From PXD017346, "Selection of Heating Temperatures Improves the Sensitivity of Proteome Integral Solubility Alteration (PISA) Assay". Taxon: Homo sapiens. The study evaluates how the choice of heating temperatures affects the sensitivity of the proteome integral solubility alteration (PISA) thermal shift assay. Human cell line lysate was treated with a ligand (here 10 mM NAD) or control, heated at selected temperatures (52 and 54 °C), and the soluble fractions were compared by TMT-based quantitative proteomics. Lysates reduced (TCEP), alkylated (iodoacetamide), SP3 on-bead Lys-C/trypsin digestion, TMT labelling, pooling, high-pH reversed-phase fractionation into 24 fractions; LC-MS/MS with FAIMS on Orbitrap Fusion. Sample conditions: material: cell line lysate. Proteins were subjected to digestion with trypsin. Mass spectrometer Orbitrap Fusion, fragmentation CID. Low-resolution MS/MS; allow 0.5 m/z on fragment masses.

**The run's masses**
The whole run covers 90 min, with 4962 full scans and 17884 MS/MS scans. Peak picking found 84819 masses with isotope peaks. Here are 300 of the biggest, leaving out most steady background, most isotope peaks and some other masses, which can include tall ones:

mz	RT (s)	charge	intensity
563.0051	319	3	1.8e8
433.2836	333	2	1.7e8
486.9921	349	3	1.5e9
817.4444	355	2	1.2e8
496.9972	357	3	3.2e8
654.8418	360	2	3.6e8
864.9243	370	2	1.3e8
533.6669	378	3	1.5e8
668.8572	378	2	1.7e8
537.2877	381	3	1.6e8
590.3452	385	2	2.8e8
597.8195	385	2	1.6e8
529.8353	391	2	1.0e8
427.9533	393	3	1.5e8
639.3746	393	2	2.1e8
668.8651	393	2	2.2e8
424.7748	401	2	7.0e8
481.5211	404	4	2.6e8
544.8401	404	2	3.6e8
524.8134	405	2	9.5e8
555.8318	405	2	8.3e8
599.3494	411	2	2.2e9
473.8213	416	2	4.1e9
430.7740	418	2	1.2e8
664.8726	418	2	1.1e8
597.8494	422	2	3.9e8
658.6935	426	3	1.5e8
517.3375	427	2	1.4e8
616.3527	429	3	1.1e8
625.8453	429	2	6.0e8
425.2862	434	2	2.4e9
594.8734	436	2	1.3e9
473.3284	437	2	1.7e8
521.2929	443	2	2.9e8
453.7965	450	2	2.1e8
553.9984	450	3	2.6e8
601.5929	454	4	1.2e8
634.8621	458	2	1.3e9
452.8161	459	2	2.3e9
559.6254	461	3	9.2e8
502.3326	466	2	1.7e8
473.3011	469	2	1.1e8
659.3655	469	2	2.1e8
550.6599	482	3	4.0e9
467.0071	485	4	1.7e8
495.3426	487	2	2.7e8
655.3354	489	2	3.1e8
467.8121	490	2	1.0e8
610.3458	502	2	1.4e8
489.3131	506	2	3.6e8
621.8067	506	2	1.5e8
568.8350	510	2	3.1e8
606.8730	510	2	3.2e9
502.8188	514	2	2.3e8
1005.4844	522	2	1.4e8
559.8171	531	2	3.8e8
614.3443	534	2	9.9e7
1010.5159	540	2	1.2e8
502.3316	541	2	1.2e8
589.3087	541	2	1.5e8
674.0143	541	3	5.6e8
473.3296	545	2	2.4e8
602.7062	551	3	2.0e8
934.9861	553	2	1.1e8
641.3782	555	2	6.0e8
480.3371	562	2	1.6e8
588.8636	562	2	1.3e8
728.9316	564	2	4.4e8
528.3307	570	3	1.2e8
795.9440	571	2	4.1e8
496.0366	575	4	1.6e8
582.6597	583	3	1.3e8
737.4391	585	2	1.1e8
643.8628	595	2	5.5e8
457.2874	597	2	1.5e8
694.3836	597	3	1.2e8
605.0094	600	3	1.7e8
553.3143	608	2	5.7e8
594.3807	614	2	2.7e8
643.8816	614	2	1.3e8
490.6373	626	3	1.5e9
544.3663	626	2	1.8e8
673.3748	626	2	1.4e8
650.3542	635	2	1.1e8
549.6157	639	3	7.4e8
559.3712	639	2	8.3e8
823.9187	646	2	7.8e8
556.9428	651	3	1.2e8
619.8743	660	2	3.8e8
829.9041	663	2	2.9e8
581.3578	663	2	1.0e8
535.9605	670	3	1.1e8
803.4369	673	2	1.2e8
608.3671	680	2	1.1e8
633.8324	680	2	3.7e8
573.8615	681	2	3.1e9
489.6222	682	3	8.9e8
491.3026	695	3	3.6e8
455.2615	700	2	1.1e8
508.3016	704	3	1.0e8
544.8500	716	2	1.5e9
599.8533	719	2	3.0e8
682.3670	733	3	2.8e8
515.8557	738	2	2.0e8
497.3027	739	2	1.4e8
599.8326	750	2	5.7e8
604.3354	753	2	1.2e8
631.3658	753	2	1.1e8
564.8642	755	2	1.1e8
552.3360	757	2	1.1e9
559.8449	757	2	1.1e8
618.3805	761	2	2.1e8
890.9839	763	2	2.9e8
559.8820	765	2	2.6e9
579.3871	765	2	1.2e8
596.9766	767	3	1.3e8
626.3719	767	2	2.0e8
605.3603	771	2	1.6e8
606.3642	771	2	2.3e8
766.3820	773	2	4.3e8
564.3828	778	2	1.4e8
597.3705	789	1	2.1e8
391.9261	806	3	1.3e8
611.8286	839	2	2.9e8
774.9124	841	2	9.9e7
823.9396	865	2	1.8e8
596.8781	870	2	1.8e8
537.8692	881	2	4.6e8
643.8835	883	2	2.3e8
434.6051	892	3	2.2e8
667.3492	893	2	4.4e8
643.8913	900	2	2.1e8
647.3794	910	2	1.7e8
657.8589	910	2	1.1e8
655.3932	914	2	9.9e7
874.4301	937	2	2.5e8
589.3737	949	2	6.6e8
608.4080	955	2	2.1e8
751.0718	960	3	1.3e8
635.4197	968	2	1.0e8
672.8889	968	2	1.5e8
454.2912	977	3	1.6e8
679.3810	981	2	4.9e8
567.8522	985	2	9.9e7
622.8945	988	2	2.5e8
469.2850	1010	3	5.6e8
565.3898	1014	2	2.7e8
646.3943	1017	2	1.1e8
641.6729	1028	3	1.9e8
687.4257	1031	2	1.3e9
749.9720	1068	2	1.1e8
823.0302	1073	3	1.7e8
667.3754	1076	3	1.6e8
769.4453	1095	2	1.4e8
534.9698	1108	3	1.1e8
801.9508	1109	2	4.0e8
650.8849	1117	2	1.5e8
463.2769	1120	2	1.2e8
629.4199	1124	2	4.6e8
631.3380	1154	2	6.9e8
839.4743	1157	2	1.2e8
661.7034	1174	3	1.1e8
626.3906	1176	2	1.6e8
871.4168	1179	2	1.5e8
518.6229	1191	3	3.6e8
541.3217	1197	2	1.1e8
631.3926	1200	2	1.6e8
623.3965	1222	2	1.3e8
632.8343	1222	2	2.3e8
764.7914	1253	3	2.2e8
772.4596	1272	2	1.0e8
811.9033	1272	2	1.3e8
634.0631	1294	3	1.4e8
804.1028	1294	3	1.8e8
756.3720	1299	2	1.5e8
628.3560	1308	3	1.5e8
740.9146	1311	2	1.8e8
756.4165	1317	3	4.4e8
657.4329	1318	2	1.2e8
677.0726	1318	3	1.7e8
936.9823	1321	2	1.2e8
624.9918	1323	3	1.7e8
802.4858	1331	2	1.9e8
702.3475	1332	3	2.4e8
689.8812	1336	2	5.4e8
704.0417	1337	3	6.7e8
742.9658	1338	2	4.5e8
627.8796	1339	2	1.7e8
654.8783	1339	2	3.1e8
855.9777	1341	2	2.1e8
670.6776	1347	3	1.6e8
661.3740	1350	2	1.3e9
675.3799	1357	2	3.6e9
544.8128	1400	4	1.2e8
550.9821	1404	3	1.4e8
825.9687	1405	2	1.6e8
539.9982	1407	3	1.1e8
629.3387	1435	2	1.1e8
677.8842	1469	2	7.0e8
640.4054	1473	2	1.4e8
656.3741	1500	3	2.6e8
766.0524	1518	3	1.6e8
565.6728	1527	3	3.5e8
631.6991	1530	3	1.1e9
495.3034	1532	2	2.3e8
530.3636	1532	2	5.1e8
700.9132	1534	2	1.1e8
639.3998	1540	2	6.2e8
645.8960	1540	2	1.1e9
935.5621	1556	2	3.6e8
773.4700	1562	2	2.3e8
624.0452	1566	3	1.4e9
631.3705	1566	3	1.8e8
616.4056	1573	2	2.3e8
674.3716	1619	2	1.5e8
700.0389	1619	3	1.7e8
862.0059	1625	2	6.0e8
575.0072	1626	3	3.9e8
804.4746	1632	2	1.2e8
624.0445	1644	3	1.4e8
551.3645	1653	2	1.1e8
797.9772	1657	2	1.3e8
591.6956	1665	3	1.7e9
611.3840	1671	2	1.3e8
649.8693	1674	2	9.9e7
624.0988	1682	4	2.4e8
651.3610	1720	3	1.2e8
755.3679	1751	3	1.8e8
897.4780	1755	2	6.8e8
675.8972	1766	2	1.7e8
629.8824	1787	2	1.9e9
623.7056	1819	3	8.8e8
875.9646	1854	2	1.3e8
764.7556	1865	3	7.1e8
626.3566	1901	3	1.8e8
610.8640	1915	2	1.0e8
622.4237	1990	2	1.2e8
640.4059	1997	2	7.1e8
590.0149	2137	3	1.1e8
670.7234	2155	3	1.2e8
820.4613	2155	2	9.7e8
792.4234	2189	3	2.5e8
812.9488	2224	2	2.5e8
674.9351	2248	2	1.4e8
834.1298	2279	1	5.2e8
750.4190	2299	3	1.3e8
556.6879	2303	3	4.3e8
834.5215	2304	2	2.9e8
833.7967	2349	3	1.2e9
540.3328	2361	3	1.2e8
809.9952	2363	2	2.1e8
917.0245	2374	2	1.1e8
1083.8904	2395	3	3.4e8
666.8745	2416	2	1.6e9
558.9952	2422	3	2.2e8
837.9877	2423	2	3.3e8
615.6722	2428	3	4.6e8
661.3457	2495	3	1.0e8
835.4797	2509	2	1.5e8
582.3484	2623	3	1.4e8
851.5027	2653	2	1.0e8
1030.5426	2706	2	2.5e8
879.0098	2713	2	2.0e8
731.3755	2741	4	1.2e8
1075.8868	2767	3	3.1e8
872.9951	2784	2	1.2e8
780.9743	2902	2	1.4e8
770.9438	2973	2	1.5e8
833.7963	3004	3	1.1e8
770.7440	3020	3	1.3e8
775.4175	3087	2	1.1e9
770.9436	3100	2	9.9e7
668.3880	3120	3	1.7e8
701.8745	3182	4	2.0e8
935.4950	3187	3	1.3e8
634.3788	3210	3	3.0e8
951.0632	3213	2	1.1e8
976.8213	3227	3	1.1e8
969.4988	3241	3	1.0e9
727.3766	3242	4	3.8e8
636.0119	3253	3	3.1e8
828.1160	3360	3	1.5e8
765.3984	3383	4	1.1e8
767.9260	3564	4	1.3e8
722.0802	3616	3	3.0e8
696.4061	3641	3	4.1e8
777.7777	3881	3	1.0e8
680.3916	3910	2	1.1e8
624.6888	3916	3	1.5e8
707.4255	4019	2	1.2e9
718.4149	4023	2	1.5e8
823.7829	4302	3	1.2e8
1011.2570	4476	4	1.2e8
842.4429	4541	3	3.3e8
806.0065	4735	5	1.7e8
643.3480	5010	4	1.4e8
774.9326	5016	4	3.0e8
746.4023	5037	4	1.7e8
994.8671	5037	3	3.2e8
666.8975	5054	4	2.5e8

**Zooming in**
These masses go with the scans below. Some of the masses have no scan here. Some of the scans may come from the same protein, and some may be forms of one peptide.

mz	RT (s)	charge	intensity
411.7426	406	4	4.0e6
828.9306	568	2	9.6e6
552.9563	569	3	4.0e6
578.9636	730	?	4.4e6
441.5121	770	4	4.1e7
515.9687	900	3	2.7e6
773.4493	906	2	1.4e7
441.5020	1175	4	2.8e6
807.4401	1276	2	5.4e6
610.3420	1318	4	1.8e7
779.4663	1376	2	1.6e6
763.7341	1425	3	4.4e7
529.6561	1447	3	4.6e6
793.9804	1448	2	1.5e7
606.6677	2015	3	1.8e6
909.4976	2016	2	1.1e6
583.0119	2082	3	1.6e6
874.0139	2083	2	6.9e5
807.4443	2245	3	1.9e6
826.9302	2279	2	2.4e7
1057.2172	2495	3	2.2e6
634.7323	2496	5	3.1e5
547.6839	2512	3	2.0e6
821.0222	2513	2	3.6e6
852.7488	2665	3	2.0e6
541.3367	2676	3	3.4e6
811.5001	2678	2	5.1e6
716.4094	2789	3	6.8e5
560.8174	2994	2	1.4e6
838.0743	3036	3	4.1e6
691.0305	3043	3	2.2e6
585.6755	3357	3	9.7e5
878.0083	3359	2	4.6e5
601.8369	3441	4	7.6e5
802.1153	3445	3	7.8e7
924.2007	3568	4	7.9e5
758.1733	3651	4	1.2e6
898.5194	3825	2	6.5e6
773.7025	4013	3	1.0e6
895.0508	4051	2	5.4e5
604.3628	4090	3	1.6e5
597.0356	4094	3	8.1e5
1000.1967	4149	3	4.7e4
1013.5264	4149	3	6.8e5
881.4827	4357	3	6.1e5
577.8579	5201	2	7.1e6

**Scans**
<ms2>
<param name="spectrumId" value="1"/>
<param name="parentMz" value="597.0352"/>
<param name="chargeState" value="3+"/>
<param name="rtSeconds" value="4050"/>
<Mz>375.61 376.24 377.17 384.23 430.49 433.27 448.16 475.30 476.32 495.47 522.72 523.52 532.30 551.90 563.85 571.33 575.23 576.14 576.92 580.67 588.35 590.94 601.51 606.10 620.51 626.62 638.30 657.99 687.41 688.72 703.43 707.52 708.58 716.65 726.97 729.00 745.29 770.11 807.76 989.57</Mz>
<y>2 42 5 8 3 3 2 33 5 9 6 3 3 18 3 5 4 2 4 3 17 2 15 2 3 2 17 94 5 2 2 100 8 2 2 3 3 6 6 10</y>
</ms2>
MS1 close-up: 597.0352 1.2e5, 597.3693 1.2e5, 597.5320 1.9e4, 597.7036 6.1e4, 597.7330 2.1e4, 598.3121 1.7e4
Peptide call: [TMT6plex]-ISGEIMELVLVK[TMT6plex] (prob. 99%)
Protein: Intermembrane lipid transfer protein VPS13C (VPS13C, Q709C8)
Identified fragments: 376.24 (y1), 377.17 (y1+i), 475.30 (y2), 476.32 (y2+i), 495.47 (b7^2), 551.90 (b8^2), 571.33 (y3-17), 588.35 (y3), 601.51 (b9^2), 657.99 (b10^2), 687.41 (y4), 707.52 (b11^2), 989.57 (b7)

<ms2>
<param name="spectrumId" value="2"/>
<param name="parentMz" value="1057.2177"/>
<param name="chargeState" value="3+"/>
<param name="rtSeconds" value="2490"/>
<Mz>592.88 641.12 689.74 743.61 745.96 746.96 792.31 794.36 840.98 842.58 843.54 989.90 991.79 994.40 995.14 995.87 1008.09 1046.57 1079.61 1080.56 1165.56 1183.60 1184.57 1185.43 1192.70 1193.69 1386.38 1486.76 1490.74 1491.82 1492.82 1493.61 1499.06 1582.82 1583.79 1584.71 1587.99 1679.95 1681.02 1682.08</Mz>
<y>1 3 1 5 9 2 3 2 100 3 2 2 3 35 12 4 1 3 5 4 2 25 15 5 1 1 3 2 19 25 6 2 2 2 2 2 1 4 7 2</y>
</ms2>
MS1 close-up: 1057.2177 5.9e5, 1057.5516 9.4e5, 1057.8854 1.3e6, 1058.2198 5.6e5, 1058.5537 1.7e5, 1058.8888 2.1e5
Peptide call: [TMT6plex]-EDHGLETGDPPLPPPPVLPGPGEELPGAR (prob. 90%)
Protein: Uncharacterized protein C9orf40 (C9orf40, Q8IXQ3)
Identified fragments: 641.12 (b10^2), 743.61 (y15^2), 745.96 (b12^2), 792.31 (y16^2), 994.40 (y20^2), 1079.61 (y11), 1080.56 (y11+i), 1183.60 (b9), 1184.57 (b9+i), 1192.70 (y12), 1490.74 (b12), 1582.82 (y16), 1583.79 (y16+i), 1679.95 (y17)

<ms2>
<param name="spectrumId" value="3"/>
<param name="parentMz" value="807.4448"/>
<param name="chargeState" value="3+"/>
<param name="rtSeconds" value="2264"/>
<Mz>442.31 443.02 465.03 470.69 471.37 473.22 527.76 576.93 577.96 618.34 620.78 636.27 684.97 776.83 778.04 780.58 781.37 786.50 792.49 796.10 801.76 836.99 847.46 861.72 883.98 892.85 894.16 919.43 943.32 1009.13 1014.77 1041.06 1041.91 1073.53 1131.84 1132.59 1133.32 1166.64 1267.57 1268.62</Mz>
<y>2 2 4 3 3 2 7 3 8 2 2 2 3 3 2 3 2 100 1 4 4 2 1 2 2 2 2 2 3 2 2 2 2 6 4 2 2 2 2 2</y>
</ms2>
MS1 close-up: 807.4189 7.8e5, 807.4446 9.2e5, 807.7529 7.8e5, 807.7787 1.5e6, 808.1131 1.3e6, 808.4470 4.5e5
Peptide call: [TMT6plex]-DILK[TMT6plex]PEIM[Oxidation]EEIVMETR (prob. 85%)
Protein: Exosome complex component RRP4 (EXOSC2, Q13868)
Identified fragments: 465.03 (b4^2), 801.76 (parent-18^3), 943.32 (b12^2)

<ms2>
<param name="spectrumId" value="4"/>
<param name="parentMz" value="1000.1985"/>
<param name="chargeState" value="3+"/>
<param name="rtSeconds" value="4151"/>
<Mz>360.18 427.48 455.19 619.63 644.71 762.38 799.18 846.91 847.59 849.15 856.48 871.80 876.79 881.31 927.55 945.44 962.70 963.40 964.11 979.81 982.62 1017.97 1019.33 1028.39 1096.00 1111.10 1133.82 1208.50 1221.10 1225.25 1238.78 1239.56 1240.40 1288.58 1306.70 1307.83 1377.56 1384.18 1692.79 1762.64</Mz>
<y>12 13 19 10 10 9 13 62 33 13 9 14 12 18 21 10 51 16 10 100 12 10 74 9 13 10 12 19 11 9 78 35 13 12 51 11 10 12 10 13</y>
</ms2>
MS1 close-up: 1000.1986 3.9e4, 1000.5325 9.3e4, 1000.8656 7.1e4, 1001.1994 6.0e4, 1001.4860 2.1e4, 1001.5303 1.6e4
Peptide call: [TMT6plex]-SATLC[Carbamidomethyl]SLPSC[Carbamidomethyl]PPFIPLNFEAT[Dehydrated]PIVR (prob. 25%); else [TMT6plex]-SATLC[Carbamidomethyl]SLPSC[Carbamidomethyl]PPFIPLNFE[Dehydrated]ATPIVR (prob. 10%)
Protein: Elongation factor-like GTPase 1 (EFL1, Q7Z2Z2), if the peptide is right
Identified fragments, taking the likeliest candidate: 360.18 (a2), 762.38 (b5), 846.91 (y15^2), 881.31 (b14^2), 962.70 (b7), 1019.33 (y18^2), 1028.39 (y9), 1238.78 (y11), 1288.58 (b10-18), 1306.70 (b10 or b22^2), 1692.79 (y15)

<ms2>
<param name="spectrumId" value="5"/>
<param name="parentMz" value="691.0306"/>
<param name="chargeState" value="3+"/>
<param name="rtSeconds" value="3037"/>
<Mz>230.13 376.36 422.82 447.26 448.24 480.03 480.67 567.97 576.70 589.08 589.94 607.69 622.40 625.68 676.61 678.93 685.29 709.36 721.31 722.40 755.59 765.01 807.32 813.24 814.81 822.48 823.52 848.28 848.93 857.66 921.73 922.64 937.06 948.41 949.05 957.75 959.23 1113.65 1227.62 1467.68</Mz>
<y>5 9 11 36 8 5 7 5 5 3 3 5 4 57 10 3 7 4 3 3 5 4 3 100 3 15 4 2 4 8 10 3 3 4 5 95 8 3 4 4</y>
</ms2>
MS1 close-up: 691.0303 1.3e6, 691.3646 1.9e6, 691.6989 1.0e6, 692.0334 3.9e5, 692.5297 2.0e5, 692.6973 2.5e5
Peptide call: [TMT6plex]-GTAYVVYEDIFDAK[TMT6plex] with a sodium ion in place of a proton (+21.982 Da) (unlocalised) (prob. 40%)
Protein: Splicing factor 3B subunit 6 (SF3B6, Q9Y3B4), if the peptide is right
Identified fragments: 376.36 (y1), 447.26 (y2), 448.24 (y2+i), 622.40 (b4), 625.68 (b9^2), 685.29 (parent-18^3), 709.36 (y4), 721.31 (b5), 755.59 (b11^2), 813.24 (b12^2), 822.48 (y5), 823.52 (y5+i), 848.28 (b13^2), 959.23 (y6)

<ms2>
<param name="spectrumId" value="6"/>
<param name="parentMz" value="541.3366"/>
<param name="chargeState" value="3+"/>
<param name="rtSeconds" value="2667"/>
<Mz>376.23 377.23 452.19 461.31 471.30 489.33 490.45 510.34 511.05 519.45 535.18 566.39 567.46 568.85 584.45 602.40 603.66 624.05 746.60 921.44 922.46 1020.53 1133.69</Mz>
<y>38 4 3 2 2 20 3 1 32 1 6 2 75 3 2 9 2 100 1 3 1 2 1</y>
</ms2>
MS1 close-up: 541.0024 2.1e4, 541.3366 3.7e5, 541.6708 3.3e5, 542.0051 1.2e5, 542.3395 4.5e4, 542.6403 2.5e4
Peptide call: [TMT6plex]-FGGTVTEVLLK[TMT6plex] (prob. 99%)
Protein: RNA polymerase I-specific transcription initiation factor RRN3 (RRN3, Q9NYV6) (or a close relative)
Identified fragments: 376.23 (y1), 377.23 (b1), 452.19 (b7-18^2), 461.31 (b7^2), 471.30 (y2-18), 489.33 (y2), 490.45 (y2+i), 511.05 (b8^2), 567.46 (b9^2), 584.45 (y3-18), 602.40 (y3), 624.05 (b10^2), 921.44 (b7), 922.46 (b7+i), 1020.53 (b8), 1133.69 (b9)

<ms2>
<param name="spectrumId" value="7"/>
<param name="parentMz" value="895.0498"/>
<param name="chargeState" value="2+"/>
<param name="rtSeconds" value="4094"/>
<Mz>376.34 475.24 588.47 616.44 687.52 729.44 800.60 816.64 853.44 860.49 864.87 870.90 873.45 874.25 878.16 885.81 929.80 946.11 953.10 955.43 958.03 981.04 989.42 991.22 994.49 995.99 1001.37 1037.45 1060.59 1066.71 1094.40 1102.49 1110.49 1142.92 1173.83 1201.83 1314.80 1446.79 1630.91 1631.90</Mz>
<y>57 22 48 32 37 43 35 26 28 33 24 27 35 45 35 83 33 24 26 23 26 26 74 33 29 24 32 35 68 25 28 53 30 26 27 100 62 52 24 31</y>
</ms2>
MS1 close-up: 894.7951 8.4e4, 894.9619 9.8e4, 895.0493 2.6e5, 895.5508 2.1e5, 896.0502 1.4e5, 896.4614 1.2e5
The same neutral mass as scan 1, in a different charge state. The peaks in common include scan 1's b7, y1, y2, y3 and y4.
Peptide call: [TMT6plex]-ISGEIMELVLVK[TMT6plex] (prob. 99%)
Protein: Intermembrane lipid transfer protein VPS13C (VPS13C, Q709C8)
Identified fragments: 376.34 (y1), 475.24 (y2), 588.47 (y3), 616.44 (b4), 687.52 (y4), 729.44 (b5), 800.60 (y5), 860.49 (b6), 885.81 (parent-18^2), 929.80 (y6), 989.42 (b7), 1060.59 (y7), 1102.49 (b8), 1173.83 (y8), 1201.83 (b9), 1314.80 (b10), 1446.79 (y11)

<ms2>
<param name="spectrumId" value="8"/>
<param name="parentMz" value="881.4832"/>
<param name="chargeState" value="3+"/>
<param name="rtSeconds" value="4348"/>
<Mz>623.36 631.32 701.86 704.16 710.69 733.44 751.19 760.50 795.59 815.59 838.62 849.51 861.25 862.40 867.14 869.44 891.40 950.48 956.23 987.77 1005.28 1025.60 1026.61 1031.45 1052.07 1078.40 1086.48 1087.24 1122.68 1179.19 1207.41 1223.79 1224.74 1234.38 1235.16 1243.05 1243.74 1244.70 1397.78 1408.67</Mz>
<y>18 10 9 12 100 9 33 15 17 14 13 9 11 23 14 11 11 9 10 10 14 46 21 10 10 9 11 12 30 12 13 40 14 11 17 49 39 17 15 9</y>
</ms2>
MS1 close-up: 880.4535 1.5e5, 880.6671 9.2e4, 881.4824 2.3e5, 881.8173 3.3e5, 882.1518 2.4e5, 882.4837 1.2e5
Peptide call: [TMT6plex]-GIAYVEFVDVSSVPLAIGLTGQR, carrying a sodium ion in place of a proton (+21.982 Da) at an undetermined site (prob. 40%)
Protein: RNA-binding protein 39 (RBM39, Q14498), if the peptide is right
Identified fragments: 631.32 (y6), 733.44 (b5), 751.19 (b12-18^2), 815.59 (y8), 862.40 (b6), 891.40 (y17^2), 950.48 (b16^2), 1005.28 (y19^2), 1025.60 (y10), 1026.61 (y10+i), 1086.48 (y20^2), 1235.16 (b22^2), 1397.78 (y14)

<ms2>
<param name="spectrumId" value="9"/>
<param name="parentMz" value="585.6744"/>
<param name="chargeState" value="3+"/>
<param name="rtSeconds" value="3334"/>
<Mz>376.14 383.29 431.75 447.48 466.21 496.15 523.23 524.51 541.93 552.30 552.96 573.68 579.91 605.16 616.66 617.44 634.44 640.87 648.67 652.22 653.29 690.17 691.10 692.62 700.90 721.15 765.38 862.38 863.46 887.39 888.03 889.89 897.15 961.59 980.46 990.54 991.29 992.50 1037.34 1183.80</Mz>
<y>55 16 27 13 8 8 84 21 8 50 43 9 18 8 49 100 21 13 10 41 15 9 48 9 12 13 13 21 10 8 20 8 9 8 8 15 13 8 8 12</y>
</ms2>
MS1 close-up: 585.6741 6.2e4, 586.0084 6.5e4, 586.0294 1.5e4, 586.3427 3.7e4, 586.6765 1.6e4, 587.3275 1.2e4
Peptide call: [TMT6plex]-DFLSGIQIEFK[TMT6plex] (prob. 99%)
Protein: Intermembrane lipid transfer protein VPS13C (VPS13C, Q709C8)
Identified fragments: 376.14 (y1), 383.29 (y4^2), 431.75 (b6^2), 447.48 (y5^2), 496.15 (b7^2), 523.23 (y2), 552.30 (b8^2), 579.91 (parent-18^3), 605.16 (b3), 616.66 (b9^2), 652.22 (y3), 653.29 (y3+i), 690.17 (b10^2), 765.38 (y4), 862.38 (b6), 863.46 (b6+i), 990.54 (b7)

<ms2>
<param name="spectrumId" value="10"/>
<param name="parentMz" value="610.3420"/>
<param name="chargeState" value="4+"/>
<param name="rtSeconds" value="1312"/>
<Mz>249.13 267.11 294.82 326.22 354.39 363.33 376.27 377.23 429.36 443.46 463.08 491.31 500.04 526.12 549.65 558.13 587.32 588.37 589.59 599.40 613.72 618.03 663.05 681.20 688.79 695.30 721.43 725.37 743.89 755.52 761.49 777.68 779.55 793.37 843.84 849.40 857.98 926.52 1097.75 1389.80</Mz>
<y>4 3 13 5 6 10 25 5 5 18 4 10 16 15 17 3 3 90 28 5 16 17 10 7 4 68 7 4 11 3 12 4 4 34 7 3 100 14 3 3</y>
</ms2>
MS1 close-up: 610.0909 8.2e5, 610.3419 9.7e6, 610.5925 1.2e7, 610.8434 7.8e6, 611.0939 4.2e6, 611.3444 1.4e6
Peptide call: [TMT6plex]-RELQELVQYPVEHPDK[TMT6plex] (prob. 99%)
Protein: Transitional endoplasmic reticulum ATPase (VCP, P55072)
Identified fragments: 294.82 (y3^2), 363.33 (y4^2), 376.27 (y1), 377.23 (y1+i), 443.46 (b5^2), 491.31 (y2), 500.04 (b6^2), 526.12 (y7^2), 549.65 (b7^2), 588.37 (y3), 613.72 (b8^2), 618.03 (b13^3), 695.30 (b9^2), 725.37 (y4), 743.89 (b10^2), 777.68 (y11^2), 793.37 (b11^2), 1097.75 (b7)

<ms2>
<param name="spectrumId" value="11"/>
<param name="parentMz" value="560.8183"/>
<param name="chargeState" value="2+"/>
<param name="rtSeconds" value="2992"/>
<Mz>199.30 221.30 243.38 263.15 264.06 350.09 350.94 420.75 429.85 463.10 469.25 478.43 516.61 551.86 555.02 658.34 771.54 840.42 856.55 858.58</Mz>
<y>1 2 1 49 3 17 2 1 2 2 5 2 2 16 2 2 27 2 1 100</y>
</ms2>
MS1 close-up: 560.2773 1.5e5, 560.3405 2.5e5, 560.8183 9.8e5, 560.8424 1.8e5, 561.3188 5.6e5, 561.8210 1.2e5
Peptide call: [TMT6plex]-ISPMLSPF (prob. 99%)
Protein: BRISC and BRCA1-A complex member 2 (BABAM2, Q9NXR7)
Identified fragments: 263.15 (y2), 350.09 (y3), 350.94 (y3+i), 551.86 (parent-18^2), 658.34 (b4), 771.54 (b5), 858.58 (b6)

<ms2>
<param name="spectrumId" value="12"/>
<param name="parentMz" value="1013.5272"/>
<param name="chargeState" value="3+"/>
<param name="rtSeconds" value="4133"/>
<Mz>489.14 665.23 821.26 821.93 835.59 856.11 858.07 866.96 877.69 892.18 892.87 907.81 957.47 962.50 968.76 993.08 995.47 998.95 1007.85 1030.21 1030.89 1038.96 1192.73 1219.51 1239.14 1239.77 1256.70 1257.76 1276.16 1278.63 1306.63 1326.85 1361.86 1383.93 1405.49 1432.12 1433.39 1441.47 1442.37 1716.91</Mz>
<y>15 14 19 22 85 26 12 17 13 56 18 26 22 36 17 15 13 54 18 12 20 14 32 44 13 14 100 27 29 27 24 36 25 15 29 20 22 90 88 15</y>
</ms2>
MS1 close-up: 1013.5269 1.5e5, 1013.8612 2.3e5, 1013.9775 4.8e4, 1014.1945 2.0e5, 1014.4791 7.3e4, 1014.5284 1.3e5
Peptide call: [TMT6plex]-SATLC[Carbamidomethyl]SLPSC[Carbamidomethyl]PPFIPLNFEATPIVR with a sodium ion in place of a proton (+21.982 Da) (unlocalised) (prob. 40%)
Protein: Elongation factor-like GTPase 1 (EFL1, Q7Z2Z2), if the peptide is right
Identified fragments: 489.14 (b3), 858.07 (y15-18^2), 866.96 (y15^2), 962.50 (b7), 1007.85 (parent-18^3), 1030.21 (y18-18^2), 1038.96 (y18^2), 1219.51 (y21^2), 1278.63 (y11), 1306.63 (b10), 1326.85 (b22^2), 1361.86 (y24^2)

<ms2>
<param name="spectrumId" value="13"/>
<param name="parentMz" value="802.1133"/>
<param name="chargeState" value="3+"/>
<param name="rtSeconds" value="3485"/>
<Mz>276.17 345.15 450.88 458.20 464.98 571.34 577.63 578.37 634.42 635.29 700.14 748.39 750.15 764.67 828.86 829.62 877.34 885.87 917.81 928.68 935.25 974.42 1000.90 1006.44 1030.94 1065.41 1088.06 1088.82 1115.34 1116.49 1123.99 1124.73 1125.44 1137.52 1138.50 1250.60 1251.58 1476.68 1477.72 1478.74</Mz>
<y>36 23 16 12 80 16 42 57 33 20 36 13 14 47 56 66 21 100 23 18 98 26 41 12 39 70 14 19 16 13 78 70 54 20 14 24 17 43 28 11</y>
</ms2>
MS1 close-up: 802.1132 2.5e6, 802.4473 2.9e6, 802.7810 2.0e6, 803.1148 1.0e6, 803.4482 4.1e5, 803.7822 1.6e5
Peptide call: [TMT6plex]-DILK[TMT6plex]PEIMEEIVMETR (prob. 99%)
Protein: Exosome complex component RRP4 (EXOSC2, Q13868)
Identified fragments: 276.17 (y2), 345.15 (b1), 458.20 (b2), 464.98 (b4^2), 571.34 (b3), 634.42 (b7^2), 635.29 (y5), 700.14 (b8^2), 748.39 (y6), 764.67 (b9^2), 828.86 (b10^2), 877.34 (y7), 885.87 (b11^2), 917.81 (y13^2), 928.68 (b4), 935.25 (b12^2), 974.42 (y14^2), 1000.90 (b13^2), 1006.44 (y8), 1030.94 (y15^2), 1065.41 (b14^2), 1137.52 (y9), 1138.50 (y9+i), 1250.60 (y10), 1251.58 (y10+i), 1476.68 (y12), 1477.72 (y12+i)

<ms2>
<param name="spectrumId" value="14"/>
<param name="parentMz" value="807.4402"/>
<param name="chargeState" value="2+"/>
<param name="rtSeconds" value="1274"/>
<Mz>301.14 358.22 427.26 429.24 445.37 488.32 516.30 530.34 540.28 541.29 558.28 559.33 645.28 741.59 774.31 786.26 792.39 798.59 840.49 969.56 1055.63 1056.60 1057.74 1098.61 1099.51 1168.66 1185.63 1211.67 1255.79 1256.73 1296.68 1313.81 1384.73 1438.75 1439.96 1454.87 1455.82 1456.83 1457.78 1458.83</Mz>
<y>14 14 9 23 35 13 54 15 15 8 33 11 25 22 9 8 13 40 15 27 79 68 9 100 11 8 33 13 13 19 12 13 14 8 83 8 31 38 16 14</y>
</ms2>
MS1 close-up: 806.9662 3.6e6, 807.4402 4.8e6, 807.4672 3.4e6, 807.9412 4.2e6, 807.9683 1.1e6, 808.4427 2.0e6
Peptide call: [TMT6plex]-AQSPGAVEEILDR (prob. 99%)
Protein: BET1-like protein (BET1L, Q9NYM9)
Identified fragments: 301.14 (b1), 429.24 (b2), 488.32 (a3), 516.30 (y4 or b3), 645.28 (y5), 774.31 (y6), 798.59 (parent-18^2), 840.49 (b7), 969.56 (b8), 1098.61 (y10), 1099.51 (y10+i), 1168.66 (y11-17), 1185.63 (y11), 1211.67 (b10), 1296.68 (y12-17), 1313.81 (y12), 1439.96 (b12)

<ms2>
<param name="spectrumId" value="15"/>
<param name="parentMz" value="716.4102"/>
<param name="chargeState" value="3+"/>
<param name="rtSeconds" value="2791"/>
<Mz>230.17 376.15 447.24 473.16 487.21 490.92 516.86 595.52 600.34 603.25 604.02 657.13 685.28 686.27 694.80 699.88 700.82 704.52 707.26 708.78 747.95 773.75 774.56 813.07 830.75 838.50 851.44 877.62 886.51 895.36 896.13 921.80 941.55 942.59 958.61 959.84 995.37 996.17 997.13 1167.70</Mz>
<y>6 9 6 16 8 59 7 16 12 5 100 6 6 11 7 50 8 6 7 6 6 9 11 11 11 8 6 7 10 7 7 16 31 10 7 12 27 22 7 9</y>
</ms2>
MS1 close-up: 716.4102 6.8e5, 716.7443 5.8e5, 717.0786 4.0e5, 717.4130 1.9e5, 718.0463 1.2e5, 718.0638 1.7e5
Peptide call: [TMT6plex]-QEILVEPEPLFGAPK[TMT6plex] with a sodium ion in place of a proton (+21.982 Da); the site is not settled (prob. 90%)
Protein: UBX domain-containing protein 7 (UBXN7, O94888)
Identified fragments: 376.15 (y1), 473.16 (y2), 487.21 (b2), 595.52 (b8^2), 600.34 (b3), 604.02 (y9^2), 708.78 (y11-18^2), 773.75 (b11^2), 774.56 (y12^2), 830.75 (y13^2), 877.62 (b14-18^2), 886.51 (b14^2 or y14-18^2), 895.36 (y14^2), 941.55 (b6), 942.59 (b6+i), 958.61 (y7)

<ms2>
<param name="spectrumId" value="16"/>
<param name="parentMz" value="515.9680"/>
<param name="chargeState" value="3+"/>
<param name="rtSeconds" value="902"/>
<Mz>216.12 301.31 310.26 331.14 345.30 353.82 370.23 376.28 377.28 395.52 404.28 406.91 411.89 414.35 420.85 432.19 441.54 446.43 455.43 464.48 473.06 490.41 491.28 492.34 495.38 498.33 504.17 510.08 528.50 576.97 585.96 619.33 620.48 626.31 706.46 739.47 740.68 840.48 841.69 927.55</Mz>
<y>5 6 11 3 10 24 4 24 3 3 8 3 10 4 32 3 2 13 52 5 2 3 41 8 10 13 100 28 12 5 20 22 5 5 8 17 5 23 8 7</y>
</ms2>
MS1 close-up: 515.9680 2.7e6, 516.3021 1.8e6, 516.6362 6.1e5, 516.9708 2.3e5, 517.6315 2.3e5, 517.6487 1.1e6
Peptide call: [TMT6plex]-IAPDLTSQDK[TMT6plex] (prob. 99%)
Protein: Dihydroorotate dehydrogenase (quinone), mitochondrial (DHODH, Q02127)
Identified fragments: 310.26 (y3^2), 353.82 (y4^2), 370.23 (b5^2), 376.28 (y1), 377.28 (y1+i), 404.28 (y5^2), 411.89 (b6-18^2), 414.35 (b2), 420.85 (b6^2), 455.43 (b7-18^2), 464.48 (b7^2), 491.28 (y2), 492.34 (y2+i), 510.08 (parent-18^3), 528.50 (b8^2), 576.97 (b9-18^2), 585.96 (b9^2), 619.33 (y3), 620.48 (y3+i), 626.31 (b4), 706.46 (y4), 739.47 (b5), 840.48 (b6), 927.55 (b7)

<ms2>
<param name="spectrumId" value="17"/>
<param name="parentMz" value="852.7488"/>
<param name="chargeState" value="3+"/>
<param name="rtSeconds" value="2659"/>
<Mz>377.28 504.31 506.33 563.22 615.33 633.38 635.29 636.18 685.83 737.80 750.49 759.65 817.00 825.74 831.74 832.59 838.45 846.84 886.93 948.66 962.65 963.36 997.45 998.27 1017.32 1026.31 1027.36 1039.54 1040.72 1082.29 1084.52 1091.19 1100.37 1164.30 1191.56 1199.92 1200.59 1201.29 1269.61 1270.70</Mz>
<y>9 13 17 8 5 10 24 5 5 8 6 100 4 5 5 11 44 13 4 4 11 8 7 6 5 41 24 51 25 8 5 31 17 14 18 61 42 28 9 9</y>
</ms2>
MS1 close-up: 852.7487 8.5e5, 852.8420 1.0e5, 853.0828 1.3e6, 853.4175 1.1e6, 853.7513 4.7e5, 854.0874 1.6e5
Peptide call: unidentified

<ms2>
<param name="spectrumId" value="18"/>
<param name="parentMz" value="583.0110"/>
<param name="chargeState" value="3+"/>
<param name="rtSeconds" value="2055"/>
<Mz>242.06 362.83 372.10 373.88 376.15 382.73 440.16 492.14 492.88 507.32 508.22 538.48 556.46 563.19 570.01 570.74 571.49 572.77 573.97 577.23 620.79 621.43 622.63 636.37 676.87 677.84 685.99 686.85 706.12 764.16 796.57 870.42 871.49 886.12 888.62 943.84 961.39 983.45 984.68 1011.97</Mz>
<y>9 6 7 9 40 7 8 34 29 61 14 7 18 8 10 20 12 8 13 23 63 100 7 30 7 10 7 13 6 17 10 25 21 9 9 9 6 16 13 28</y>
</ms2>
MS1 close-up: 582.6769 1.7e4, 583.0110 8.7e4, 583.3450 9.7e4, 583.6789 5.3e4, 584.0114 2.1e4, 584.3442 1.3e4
Peptide call: [TMT6plex]-NILTAQLQEMK[TMT6plex] (prob. 99%)
Protein: Golgin subfamily A member 1 (GOLGA1, Q92805)
Identified fragments: 362.83 (b5-18^2), 372.10 (b5^2), 376.15 (y1), 382.73 (y4^2), 440.16 (b2-17), 492.14 (b7^2), 507.32 (y2), 508.22 (y2+i), 556.46 (b8^2), 577.23 (parent-18^3), 620.79 (b9^2), 636.37 (y3), 686.85 (b10^2), 764.16 (y4), 870.42 (b6), 983.45 (b7)

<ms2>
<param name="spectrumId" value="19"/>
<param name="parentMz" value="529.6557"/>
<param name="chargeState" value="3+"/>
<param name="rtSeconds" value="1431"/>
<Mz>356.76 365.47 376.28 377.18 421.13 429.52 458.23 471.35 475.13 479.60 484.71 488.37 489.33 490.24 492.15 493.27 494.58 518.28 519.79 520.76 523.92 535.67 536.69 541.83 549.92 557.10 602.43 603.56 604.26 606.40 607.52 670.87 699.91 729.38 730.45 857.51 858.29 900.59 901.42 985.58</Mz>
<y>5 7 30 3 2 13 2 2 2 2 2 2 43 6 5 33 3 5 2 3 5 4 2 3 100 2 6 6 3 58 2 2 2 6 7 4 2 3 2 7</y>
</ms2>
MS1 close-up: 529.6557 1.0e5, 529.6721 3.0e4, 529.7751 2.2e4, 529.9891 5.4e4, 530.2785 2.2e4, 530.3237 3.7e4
Peptide call: [TMT6plex]-EEQLQQILK[TMT6plex] (prob. 99%)
Protein: CDK-activating kinase assembly factor MAT1 (MNAT1, P51948)
Identified fragments: 376.28 (y1), 377.18 (y1+i), 429.52 (b5^2 or y5^2), 471.35 (y2-18), 488.37 (b2), 489.33 (y2), 490.24 (y2+i), 493.27 (b6^2), 549.92 (b7^2), 602.43 (y3), 606.40 (b8^2), 729.38 (b4), 730.45 (y4), 857.51 (b5), 985.58 (b6)

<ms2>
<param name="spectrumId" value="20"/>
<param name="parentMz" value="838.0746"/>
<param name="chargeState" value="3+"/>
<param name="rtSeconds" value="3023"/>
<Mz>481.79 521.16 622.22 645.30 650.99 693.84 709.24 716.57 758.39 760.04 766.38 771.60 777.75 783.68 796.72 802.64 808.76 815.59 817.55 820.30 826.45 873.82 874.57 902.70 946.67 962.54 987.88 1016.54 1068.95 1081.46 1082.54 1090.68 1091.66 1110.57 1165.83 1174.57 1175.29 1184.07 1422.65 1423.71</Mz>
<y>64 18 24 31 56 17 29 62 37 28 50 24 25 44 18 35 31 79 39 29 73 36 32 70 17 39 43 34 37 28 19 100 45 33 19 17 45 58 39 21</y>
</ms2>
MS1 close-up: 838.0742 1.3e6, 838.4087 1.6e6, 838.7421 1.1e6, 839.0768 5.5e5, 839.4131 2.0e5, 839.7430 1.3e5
Peptide call: [TMT6plex]-DATQLGFQPLMSDLGSTGSTEGA (prob. 90%)
Protein: MHC class I polypeptide-related sequence A (MICA, Q29983)
Identified fragments: 521.16 (y6), 622.22 (y7), 645.30 (b4), 709.24 (y8), 716.57 (b11^2), 758.39 (b5), 760.04 (b12^2), 766.38 (y9), 815.59 (b6), 817.55 (b13^2), 873.82 (b14^2), 902.70 (b15^2), 962.54 (b7), 1068.95 (b19^2), 1081.46 (y12), 1082.54 (y12+i), 1090.68 (b8), 1091.66 (b8+i), 1174.57 (b21-18^2), 1184.07 (b21^2), 1422.65 (y15), 1423.71 (y15+i)

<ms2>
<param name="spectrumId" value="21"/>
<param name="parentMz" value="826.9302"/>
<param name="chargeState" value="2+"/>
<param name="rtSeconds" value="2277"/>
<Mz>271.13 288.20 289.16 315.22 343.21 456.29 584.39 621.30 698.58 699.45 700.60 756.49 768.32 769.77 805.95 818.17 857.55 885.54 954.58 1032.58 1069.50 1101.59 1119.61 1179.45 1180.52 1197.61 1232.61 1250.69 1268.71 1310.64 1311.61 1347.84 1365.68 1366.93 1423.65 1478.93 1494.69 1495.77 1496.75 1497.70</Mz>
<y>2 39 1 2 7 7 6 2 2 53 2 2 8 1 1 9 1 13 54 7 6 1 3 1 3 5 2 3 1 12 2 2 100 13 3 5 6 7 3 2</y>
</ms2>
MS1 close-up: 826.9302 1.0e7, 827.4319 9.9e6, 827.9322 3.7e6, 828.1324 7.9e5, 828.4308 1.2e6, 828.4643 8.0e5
Peptide call: [TMT6plex]-LLQDGEFSMDLR (prob. 99%)
Protein: Profilin-1 (PFN1, P07737)
Identified fragments: 271.13 (y2-17), 288.20 (y2), 343.21 (b1), 456.29 (b2), 584.39 (b3), 621.30 (y5), 699.45 (b4), 700.60 (b4+i), 756.49 (b5), 768.32 (y6), 818.17 (parent-18^2), 885.54 (b6), 954.58 (y8), 1032.58 (b7), 1069.50 (y9), 1101.59 (b8-18), 1119.61 (b8), 1180.52 (y10-17), 1197.61 (y10), 1232.61 (b9-18), 1250.69 (b9), 1310.64 (y11), 1311.61 (y11+i), 1347.84 (b10-18), 1365.68 (b10), 1478.93 (b11)

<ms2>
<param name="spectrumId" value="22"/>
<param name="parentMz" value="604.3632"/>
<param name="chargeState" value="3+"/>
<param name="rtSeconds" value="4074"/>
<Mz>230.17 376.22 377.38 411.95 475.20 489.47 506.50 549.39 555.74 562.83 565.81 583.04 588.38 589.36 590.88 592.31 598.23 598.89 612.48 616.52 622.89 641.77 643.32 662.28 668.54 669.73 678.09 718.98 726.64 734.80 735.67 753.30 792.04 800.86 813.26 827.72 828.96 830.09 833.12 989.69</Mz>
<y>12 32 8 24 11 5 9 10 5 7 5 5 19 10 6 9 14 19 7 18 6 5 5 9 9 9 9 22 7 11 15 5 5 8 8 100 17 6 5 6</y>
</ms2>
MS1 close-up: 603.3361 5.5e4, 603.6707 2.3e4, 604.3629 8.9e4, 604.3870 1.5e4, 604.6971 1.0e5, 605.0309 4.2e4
Against scan 7, this peptide measures about 21.98 Da heavier. The peaks in common include scan 7's b4, y1, y2 and y3.
Peptide call: [TMT6plex]-ISGEIMELVLVK[TMT6plex] with a sodium ion in place of a proton (+21.982 Da); the site is not settled (prob. 90%)
Protein: Intermembrane lipid transfer protein VPS13C (VPS13C, Q709C8)
Identified fragments: 376.22 (y1), 377.38 (y1+i), 475.20 (y2), 506.50 (b7^2), 562.83 (b8^2), 588.38 (y3), 612.48 (b9^2), 616.52 (b4), 734.80 (y11^2)

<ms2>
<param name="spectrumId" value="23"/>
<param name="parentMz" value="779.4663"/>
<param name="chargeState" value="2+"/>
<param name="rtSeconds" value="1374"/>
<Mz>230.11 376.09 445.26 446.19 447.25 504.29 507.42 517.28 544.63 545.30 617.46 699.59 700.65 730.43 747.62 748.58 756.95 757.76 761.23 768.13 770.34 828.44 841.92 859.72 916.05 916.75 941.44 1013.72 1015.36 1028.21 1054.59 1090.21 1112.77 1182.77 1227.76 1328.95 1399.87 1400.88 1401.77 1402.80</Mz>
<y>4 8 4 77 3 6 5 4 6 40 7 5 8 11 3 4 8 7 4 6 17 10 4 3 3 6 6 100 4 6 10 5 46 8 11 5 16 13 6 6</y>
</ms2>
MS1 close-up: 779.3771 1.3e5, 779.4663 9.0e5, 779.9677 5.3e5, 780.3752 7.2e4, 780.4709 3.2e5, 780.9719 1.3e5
Peptide call: [TMT6plex]-TDVPGELLQK[TMT6plex] (prob. 99%)
Protein: DNA repair protein XRCC3 (XRCC3, O43542)
Identified fragments: 376.09 (y1), 446.19 (b2), 447.25 (b2+i), 504.29 (y2), 507.42 (y7^2), 517.28 (a3), 545.30 (b3), 617.46 (y3), 699.59 (b5), 730.43 (y4), 770.34 (parent-18^2), 828.44 (b6), 859.72 (y5), 916.75 (y6), 941.44 (b7), 1013.72 (y7), 1054.59 (b8), 1112.77 (y8), 1182.77 (b9), 1227.76 (y9)

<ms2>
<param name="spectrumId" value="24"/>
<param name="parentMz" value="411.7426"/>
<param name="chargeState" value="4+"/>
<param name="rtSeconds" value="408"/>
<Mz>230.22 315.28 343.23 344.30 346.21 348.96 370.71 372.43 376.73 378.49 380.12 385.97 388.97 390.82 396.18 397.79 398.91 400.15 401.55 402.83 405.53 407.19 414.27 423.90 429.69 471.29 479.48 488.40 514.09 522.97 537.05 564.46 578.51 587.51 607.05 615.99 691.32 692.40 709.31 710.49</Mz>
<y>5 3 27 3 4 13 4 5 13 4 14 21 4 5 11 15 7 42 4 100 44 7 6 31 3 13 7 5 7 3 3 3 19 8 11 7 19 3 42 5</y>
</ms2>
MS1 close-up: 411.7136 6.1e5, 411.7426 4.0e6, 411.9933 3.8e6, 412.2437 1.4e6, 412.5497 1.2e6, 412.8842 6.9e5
Peptide call: [TMT6plex]-LAGESE[Dehydrated]SNLRK[TMT6plex] (prob. 40%); else [TMT6plex]-LAGES[Dehydrated]ESNLRK[TMT6plex] (prob. 30%); else [TMT6plex]-LAGESES[Dehydrated]NLRK[TMT6plex] (prob. 10%); else [TMT6plex]-LAGE[Dehydrated]SESNLRK[TMT6plex] (prob. 5%)
Protein: Transitional endoplasmic reticulum ATPase (VCP, P55072)
Identified fragments, taking the likeliest candidate: 315.28 (a1), 343.23 (b1), 348.96 (y7^3), 396.18 (b2-18), 400.15 (b6^2), 414.27 (b2), 423.90 (y5^2), 471.29 (b3), 479.48 (y6^2), 522.97 (y7^2), 578.51 (y8-18^2), 587.51 (y8^2), 607.05 (y9-18^2), 615.99 (y9^2)

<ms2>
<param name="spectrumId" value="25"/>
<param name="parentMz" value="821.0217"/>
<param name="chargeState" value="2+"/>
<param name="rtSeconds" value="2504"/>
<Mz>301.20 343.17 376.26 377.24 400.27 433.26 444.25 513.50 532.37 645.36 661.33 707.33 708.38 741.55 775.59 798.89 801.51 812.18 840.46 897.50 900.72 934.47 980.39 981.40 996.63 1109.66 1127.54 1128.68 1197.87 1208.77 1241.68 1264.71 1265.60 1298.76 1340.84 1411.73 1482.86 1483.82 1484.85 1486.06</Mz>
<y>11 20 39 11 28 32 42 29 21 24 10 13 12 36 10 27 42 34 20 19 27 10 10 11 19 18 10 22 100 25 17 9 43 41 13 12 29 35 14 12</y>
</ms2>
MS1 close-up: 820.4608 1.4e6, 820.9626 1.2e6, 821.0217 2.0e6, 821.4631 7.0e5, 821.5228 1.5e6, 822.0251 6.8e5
Peptide call: [TMT6plex]-ITPAEVGVLVGK[TMT6plex] (prob. 99%)
Protein: Profilin-1 (PFN1, P07737)
Identified fragments: 343.17 (b1), 376.26 (y1), 377.24 (y1+i), 433.26 (y2), 444.25 (b2), 532.37 (y3), 645.36 (y4), 741.55 (b5), 801.51 (y6), 812.18 (parent-18^2), 840.46 (b6), 897.50 (b7), 900.72 (y7), 996.63 (b8), 1109.66 (b9), 1197.87 (y10), 1208.77 (b10), 1265.60 (b11), 1298.76 (y11)

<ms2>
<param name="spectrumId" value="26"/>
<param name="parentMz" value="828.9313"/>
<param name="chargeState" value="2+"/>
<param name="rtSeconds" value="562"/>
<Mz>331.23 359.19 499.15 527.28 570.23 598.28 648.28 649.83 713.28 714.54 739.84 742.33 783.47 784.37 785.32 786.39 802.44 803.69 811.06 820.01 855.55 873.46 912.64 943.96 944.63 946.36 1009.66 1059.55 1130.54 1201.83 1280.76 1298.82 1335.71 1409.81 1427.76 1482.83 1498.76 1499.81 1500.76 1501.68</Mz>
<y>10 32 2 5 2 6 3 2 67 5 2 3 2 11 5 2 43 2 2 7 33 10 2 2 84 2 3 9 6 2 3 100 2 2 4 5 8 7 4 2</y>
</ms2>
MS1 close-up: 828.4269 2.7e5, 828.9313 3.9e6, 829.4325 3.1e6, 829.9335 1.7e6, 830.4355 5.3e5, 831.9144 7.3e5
Peptide call: [TMT6plex]-EPAADAAPGPSAAFR (prob. 99%)
Protein: General transcription factor 3C polypeptide 4 (GTF3C4, Q9UKN8)
Identified fragments: 331.23 (a1), 359.19 (b1), 527.28 (b3), 570.23 (a4), 598.28 (b4), 648.28 (y6), 649.83 (y14^2), 713.28 (b5), 784.37 (b6), 802.44 (y8), 820.01 (parent-18^2), 855.55 (b7), 873.46 (y9), 944.63 (y10), 1009.66 (b9), 1059.55 (y11), 1130.54 (y12), 1201.83 (y13), 1280.76 (y14-18), 1298.82 (y14), 1335.71 (b13), 1482.83 (b14)

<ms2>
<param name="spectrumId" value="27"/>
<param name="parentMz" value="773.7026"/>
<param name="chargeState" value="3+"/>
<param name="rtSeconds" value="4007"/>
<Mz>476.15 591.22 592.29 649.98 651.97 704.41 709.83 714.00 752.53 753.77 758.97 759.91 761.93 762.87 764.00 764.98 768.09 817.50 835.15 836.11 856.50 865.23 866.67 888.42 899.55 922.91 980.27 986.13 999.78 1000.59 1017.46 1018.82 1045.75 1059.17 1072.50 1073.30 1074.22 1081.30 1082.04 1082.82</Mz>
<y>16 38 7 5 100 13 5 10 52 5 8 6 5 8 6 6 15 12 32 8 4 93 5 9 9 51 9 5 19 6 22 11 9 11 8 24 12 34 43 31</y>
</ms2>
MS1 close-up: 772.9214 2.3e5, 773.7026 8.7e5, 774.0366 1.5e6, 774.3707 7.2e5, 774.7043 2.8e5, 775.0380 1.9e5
Peptide call: [TMT6plex]-MDDLLAEMQQIEQSNFR and a sodium ion in place of a proton (+21.982 Da), position not fixed by the fragments (prob. 40%)
Protein: Peroxisomal targeting signal 1 receptor (PEX5, P50542), if the peptide is right
Identified fragments: 476.15 (b2), 591.22 (b3), 592.29 (b3+i), 651.97 (y10^2), 704.41 (b4), 817.50 (b5), 835.15 (b12^2), 865.23 (y14^2), 888.42 (b6), 922.91 (y15^2), 980.27 (y16^2), 999.78 (b15^2), 1017.46 (b7), 1073.30 (b16^2)

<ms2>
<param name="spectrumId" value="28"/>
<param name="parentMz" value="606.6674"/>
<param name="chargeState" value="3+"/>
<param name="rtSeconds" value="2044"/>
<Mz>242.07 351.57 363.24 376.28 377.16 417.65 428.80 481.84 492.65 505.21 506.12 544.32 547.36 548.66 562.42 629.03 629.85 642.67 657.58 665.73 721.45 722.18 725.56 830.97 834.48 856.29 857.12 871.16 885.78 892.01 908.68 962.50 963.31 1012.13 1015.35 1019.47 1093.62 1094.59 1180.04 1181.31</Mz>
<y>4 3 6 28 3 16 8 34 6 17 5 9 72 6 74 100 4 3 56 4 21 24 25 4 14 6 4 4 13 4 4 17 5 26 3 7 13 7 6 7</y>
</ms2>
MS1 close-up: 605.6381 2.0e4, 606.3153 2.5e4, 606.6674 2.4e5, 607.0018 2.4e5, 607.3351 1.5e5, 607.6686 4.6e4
Peptide call: [TMT6plex]-YNTILQMYGEK[TMT6plex] (prob. 99%)
Protein: TATA element modulatory factor (TMF1, P82094)
Identified fragments: 363.24 (y4^2), 376.28 (y1), 377.16 (y1+i), 417.65 (b5^2), 428.80 (y5^2), 481.84 (b6^2), 492.65 (y6^2), 505.21 (y2), 506.12 (y2+i), 544.32 (y3-18), 547.36 (b7^2), 562.42 (y3), 629.03 (b8^2), 657.58 (b9^2), 721.45 (b4), 722.18 (b10^2), 725.56 (y4), 834.48 (b5), 962.50 (b6), 963.31 (b6+i), 1093.62 (b7), 1094.59 (b7+i)

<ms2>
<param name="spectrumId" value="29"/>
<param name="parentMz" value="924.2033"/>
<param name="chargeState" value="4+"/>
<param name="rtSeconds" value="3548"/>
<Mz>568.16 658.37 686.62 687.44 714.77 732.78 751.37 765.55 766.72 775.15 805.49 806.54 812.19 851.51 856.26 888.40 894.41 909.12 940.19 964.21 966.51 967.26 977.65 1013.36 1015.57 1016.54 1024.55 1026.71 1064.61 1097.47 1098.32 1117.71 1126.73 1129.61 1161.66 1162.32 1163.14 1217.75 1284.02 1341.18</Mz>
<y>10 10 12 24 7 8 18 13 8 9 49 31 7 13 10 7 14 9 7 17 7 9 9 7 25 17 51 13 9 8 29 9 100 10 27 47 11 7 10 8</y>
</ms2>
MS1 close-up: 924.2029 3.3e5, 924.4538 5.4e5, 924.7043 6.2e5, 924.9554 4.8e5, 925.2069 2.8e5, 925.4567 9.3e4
Peptide call: [TMT6plex]-LWEFPINNEAGFDDDGSEFHEHIFLEK[TMT6plex] (prob. 99%)
Protein: Small ribosomal subunit protein mS31 (MRPS31, Q92665)
Identified fragments: 658.37 (b3), 714.77 (y9^2), 751.37 (y17^3 or b11^2), 765.55 (y4), 766.72 (y4+i), 805.49 (b4), 806.54 (b4+i), 851.51 (y12^2), 909.12 (y13^2), 966.51 (y14^2), 1015.57 (y6 or b6), 1097.47 (y16^2), 1129.61 (b7), 1161.66 (y18^2)

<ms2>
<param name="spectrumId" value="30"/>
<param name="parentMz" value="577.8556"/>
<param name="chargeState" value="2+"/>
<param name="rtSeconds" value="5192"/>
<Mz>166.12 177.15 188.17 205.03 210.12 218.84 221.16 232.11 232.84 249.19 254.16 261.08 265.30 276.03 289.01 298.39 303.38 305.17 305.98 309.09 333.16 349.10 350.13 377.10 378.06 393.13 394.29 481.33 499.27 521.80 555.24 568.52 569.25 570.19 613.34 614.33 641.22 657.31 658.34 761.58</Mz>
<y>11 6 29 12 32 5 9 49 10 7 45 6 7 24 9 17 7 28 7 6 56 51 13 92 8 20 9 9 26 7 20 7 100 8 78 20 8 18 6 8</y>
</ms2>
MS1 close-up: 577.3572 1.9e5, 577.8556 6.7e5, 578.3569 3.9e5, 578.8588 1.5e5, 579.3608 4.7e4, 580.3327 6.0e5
Peptide call: not identified

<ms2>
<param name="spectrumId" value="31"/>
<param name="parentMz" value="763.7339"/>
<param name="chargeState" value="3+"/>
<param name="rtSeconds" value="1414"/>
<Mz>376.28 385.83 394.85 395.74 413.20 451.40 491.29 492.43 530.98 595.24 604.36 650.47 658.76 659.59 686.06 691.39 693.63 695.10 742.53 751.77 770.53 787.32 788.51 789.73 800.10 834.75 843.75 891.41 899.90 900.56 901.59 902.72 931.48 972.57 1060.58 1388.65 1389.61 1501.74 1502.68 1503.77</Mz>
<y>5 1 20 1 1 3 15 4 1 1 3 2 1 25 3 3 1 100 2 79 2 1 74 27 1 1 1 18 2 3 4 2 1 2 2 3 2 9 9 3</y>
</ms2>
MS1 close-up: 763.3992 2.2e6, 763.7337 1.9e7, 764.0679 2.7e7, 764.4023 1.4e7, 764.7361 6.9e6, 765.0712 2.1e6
Peptide call: [TMT6plex]-TLENDEEQEALPSLDK[TMT6plex] (prob. 99%)
Protein: 5'-nucleotidase domain-containing protein 1 (NT5DC1, Q5TFE4)
Identified fragments: 376.28 (y1), 394.85 (y5^2), 451.40 (y6^2), 491.29 (y2), 492.43 (y2+i), 604.36 (y3), 650.47 (b9-18^2), 659.59 (b9^2), 686.06 (b10-18^2), 691.39 (y4), 695.10 (b10^2), 751.77 (b11^2), 788.51 (y5), 891.41 (b14-18^2 or b14-17^2), 899.90 (b14^2), 901.59 (y6), 902.72 (y6+i), 931.48 (b6), 972.57 (y7), 1060.58 (b7), 1388.65 (b10), 1389.61 (b10+i), 1501.74 (b11), 1502.68 (b11+i)

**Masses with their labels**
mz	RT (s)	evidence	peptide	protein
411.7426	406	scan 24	[TMT6plex]-LAGESE[Dehydrated]SNLRK[TMT6plex] (site uncertain)	VCP
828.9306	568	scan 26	[TMT6plex]-EPAADAAPGPSAAFR	GTF3C4
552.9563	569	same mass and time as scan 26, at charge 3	[TMT6plex]-EPAADAAPGPSAAFR	GTF3C4
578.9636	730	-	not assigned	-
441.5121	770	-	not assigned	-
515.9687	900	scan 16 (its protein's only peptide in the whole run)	[TMT6plex]-IAPDLTSQDK[TMT6plex]	DHODH (rests on one peptide)
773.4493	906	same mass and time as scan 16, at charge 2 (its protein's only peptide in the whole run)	[TMT6plex]-IAPDLTSQDK[TMT6plex]	DHODH (rests on one peptide)
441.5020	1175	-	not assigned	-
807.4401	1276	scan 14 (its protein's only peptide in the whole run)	[TMT6plex]-AQSPGAVEEILDR	BET1L (rests on one peptide)
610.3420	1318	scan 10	[TMT6plex]-RELQELVQYPVEHPDK[TMT6plex]	VCP
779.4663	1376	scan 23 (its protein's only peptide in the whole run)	[TMT6plex]-TDVPGELLQK[TMT6plex]	XRCC3 (rests on one peptide)
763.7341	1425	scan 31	[TMT6plex]-TLENDEEQEALPSLDK[TMT6plex]	NT5DC1
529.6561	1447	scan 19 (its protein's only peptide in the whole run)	[TMT6plex]-EEQLQQILK[TMT6plex]	MNAT1 (rests on one peptide)
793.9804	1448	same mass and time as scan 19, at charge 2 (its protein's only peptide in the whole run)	[TMT6plex]-EEQLQQILK[TMT6plex]	MNAT1 (rests on one peptide)
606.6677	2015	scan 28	[TMT6plex]-YNTILQMYGEK[TMT6plex]	TMF1
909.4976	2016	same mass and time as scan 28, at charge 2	[TMT6plex]-YNTILQMYGEK[TMT6plex]	TMF1
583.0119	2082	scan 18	[TMT6plex]-NILTAQLQEMK[TMT6plex]	GOLGA1
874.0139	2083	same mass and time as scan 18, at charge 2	[TMT6plex]-NILTAQLQEMK[TMT6plex]	GOLGA1
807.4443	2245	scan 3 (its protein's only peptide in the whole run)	[TMT6plex]-DILK[TMT6plex]PEIM[Oxidation]EEIVMETR	EXOSC2 (rests on one peptide)
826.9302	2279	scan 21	[TMT6plex]-LLQDGEFSMDLR	PFN1
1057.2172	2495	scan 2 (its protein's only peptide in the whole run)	[TMT6plex]-EDHGLETGDPPLPPPPVLPGPGEELPGAR	C9orf40 (rests on one peptide)
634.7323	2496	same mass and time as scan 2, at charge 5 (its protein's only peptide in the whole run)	[TMT6plex]-EDHGLETGDPPLPPPPVLPGPGEELPGAR	C9orf40 (rests on one peptide)
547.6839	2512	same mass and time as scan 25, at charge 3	[TMT6plex]-ITPAEVGVLVGK[TMT6plex]	PFN1
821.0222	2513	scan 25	[TMT6plex]-ITPAEVGVLVGK[TMT6plex]	PFN1
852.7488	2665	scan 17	not assigned	-
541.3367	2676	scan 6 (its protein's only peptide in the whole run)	[TMT6plex]-FGGTVTEVLLK[TMT6plex]	RRN3 (or a close relative) (rests on one peptide)
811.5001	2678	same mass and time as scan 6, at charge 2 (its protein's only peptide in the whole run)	[TMT6plex]-FGGTVTEVLLK[TMT6plex]	RRN3 (or a close relative) (rests on one peptide)
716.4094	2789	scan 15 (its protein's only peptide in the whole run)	[TMT6plex]-QEILVEPEPLFGAPK[TMT6plex] + a sodium ion in place of a proton (+21.982 Da) (site open)	UBXN7 (rests on one peptide)
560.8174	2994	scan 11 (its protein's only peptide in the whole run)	[TMT6plex]-ISPMLSPF	BABAM2 (rests on one peptide)
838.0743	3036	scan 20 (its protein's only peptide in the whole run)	[TMT6plex]-DATQLGFQPLMSDLGSTGSTEGA	MICA (rests on one peptide)
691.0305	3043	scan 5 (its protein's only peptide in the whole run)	[TMT6plex]-GTAYVVYEDIFDAK[TMT6plex], carrying a sodium ion in place of a proton (+21.982 Da) at an undetermined site (only a guess)	SF3B6, if the peptide is right (rests on one peptide)
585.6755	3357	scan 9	[TMT6plex]-DFLSGIQIEFK[TMT6plex]	VPS13C
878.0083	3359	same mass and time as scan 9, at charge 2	[TMT6plex]-DFLSGIQIEFK[TMT6plex]	VPS13C
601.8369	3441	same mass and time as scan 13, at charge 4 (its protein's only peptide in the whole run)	[TMT6plex]-DILK[TMT6plex]PEIMEEIVMETR	EXOSC2 (rests on one peptide)
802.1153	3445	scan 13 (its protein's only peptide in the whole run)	[TMT6plex]-DILK[TMT6plex]PEIMEEIVMETR	EXOSC2 (rests on one peptide)
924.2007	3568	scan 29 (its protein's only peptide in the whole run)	[TMT6plex]-LWEFPINNEAGFDDDGSEFHEHIFLEK[TMT6plex]	MRPS31 (rests on one peptide)
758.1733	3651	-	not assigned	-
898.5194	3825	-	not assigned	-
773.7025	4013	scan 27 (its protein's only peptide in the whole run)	[TMT6plex]-MDDLLAEMQQIEQSNFR with a sodium ion in place of a proton (+21.982 Da) (unlocalised) (only a guess)	PEX5, if the peptide is right (rests on one peptide)
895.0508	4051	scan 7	[TMT6plex]-ISGEIMELVLVK[TMT6plex]	VPS13C
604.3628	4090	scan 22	[TMT6plex]-ISGEIMELVLVK[TMT6plex], carrying a sodium ion in place of a proton (+21.982 Da) at an undetermined site	VPS13C
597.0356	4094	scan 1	[TMT6plex]-ISGEIMELVLVK[TMT6plex]	VPS13C
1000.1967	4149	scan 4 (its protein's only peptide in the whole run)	[TMT6plex]-SATLC[Carbamidomethyl]SLPSC[Carbamidomethyl]PPFIPLNFEAT[Dehydrated]PIVR (only a guess)	EFL1, if the peptide is right (rests on one peptide)
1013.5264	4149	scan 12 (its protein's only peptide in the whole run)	[TMT6plex]-SATLC[Carbamidomethyl]SLPSC[Carbamidomethyl]PPFIPLNFEATPIVR and a sodium ion in place of a proton (+21.982 Da), position not fixed by the fragments (only a guess)	EFL1, if the peptide is right (rests on one peptide)
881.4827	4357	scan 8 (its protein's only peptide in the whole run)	[TMT6plex]-GIAYVEFVDVSSVPLAIGLTGQR with a sodium ion in place of a proton (+21.982 Da) (unlocalised) (only a guess)	RBM39, if the peptide is right (rests on one peptide)
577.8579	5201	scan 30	not assigned	-

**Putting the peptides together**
- Scans 1, 7, 9 and 22: 2 peptides of Intermembrane lipid transfer protein VPS13C (VPS13C, Q709C8). These scans cover residues 2706-2717 and 3182-3192 of its 3753 residues.
- Scans 10 and 24: 2 peptides of Transitional endoplasmic reticulum ATPase (VCP, P55072). These scans cover residues 278-288 and 487-502 of its 806 residues.
- Scans 21 and 25: 2 peptides of Profilin-1 (PFN1, P07737). These scans cover residues 43-54 and 78-89 of its 140 residues.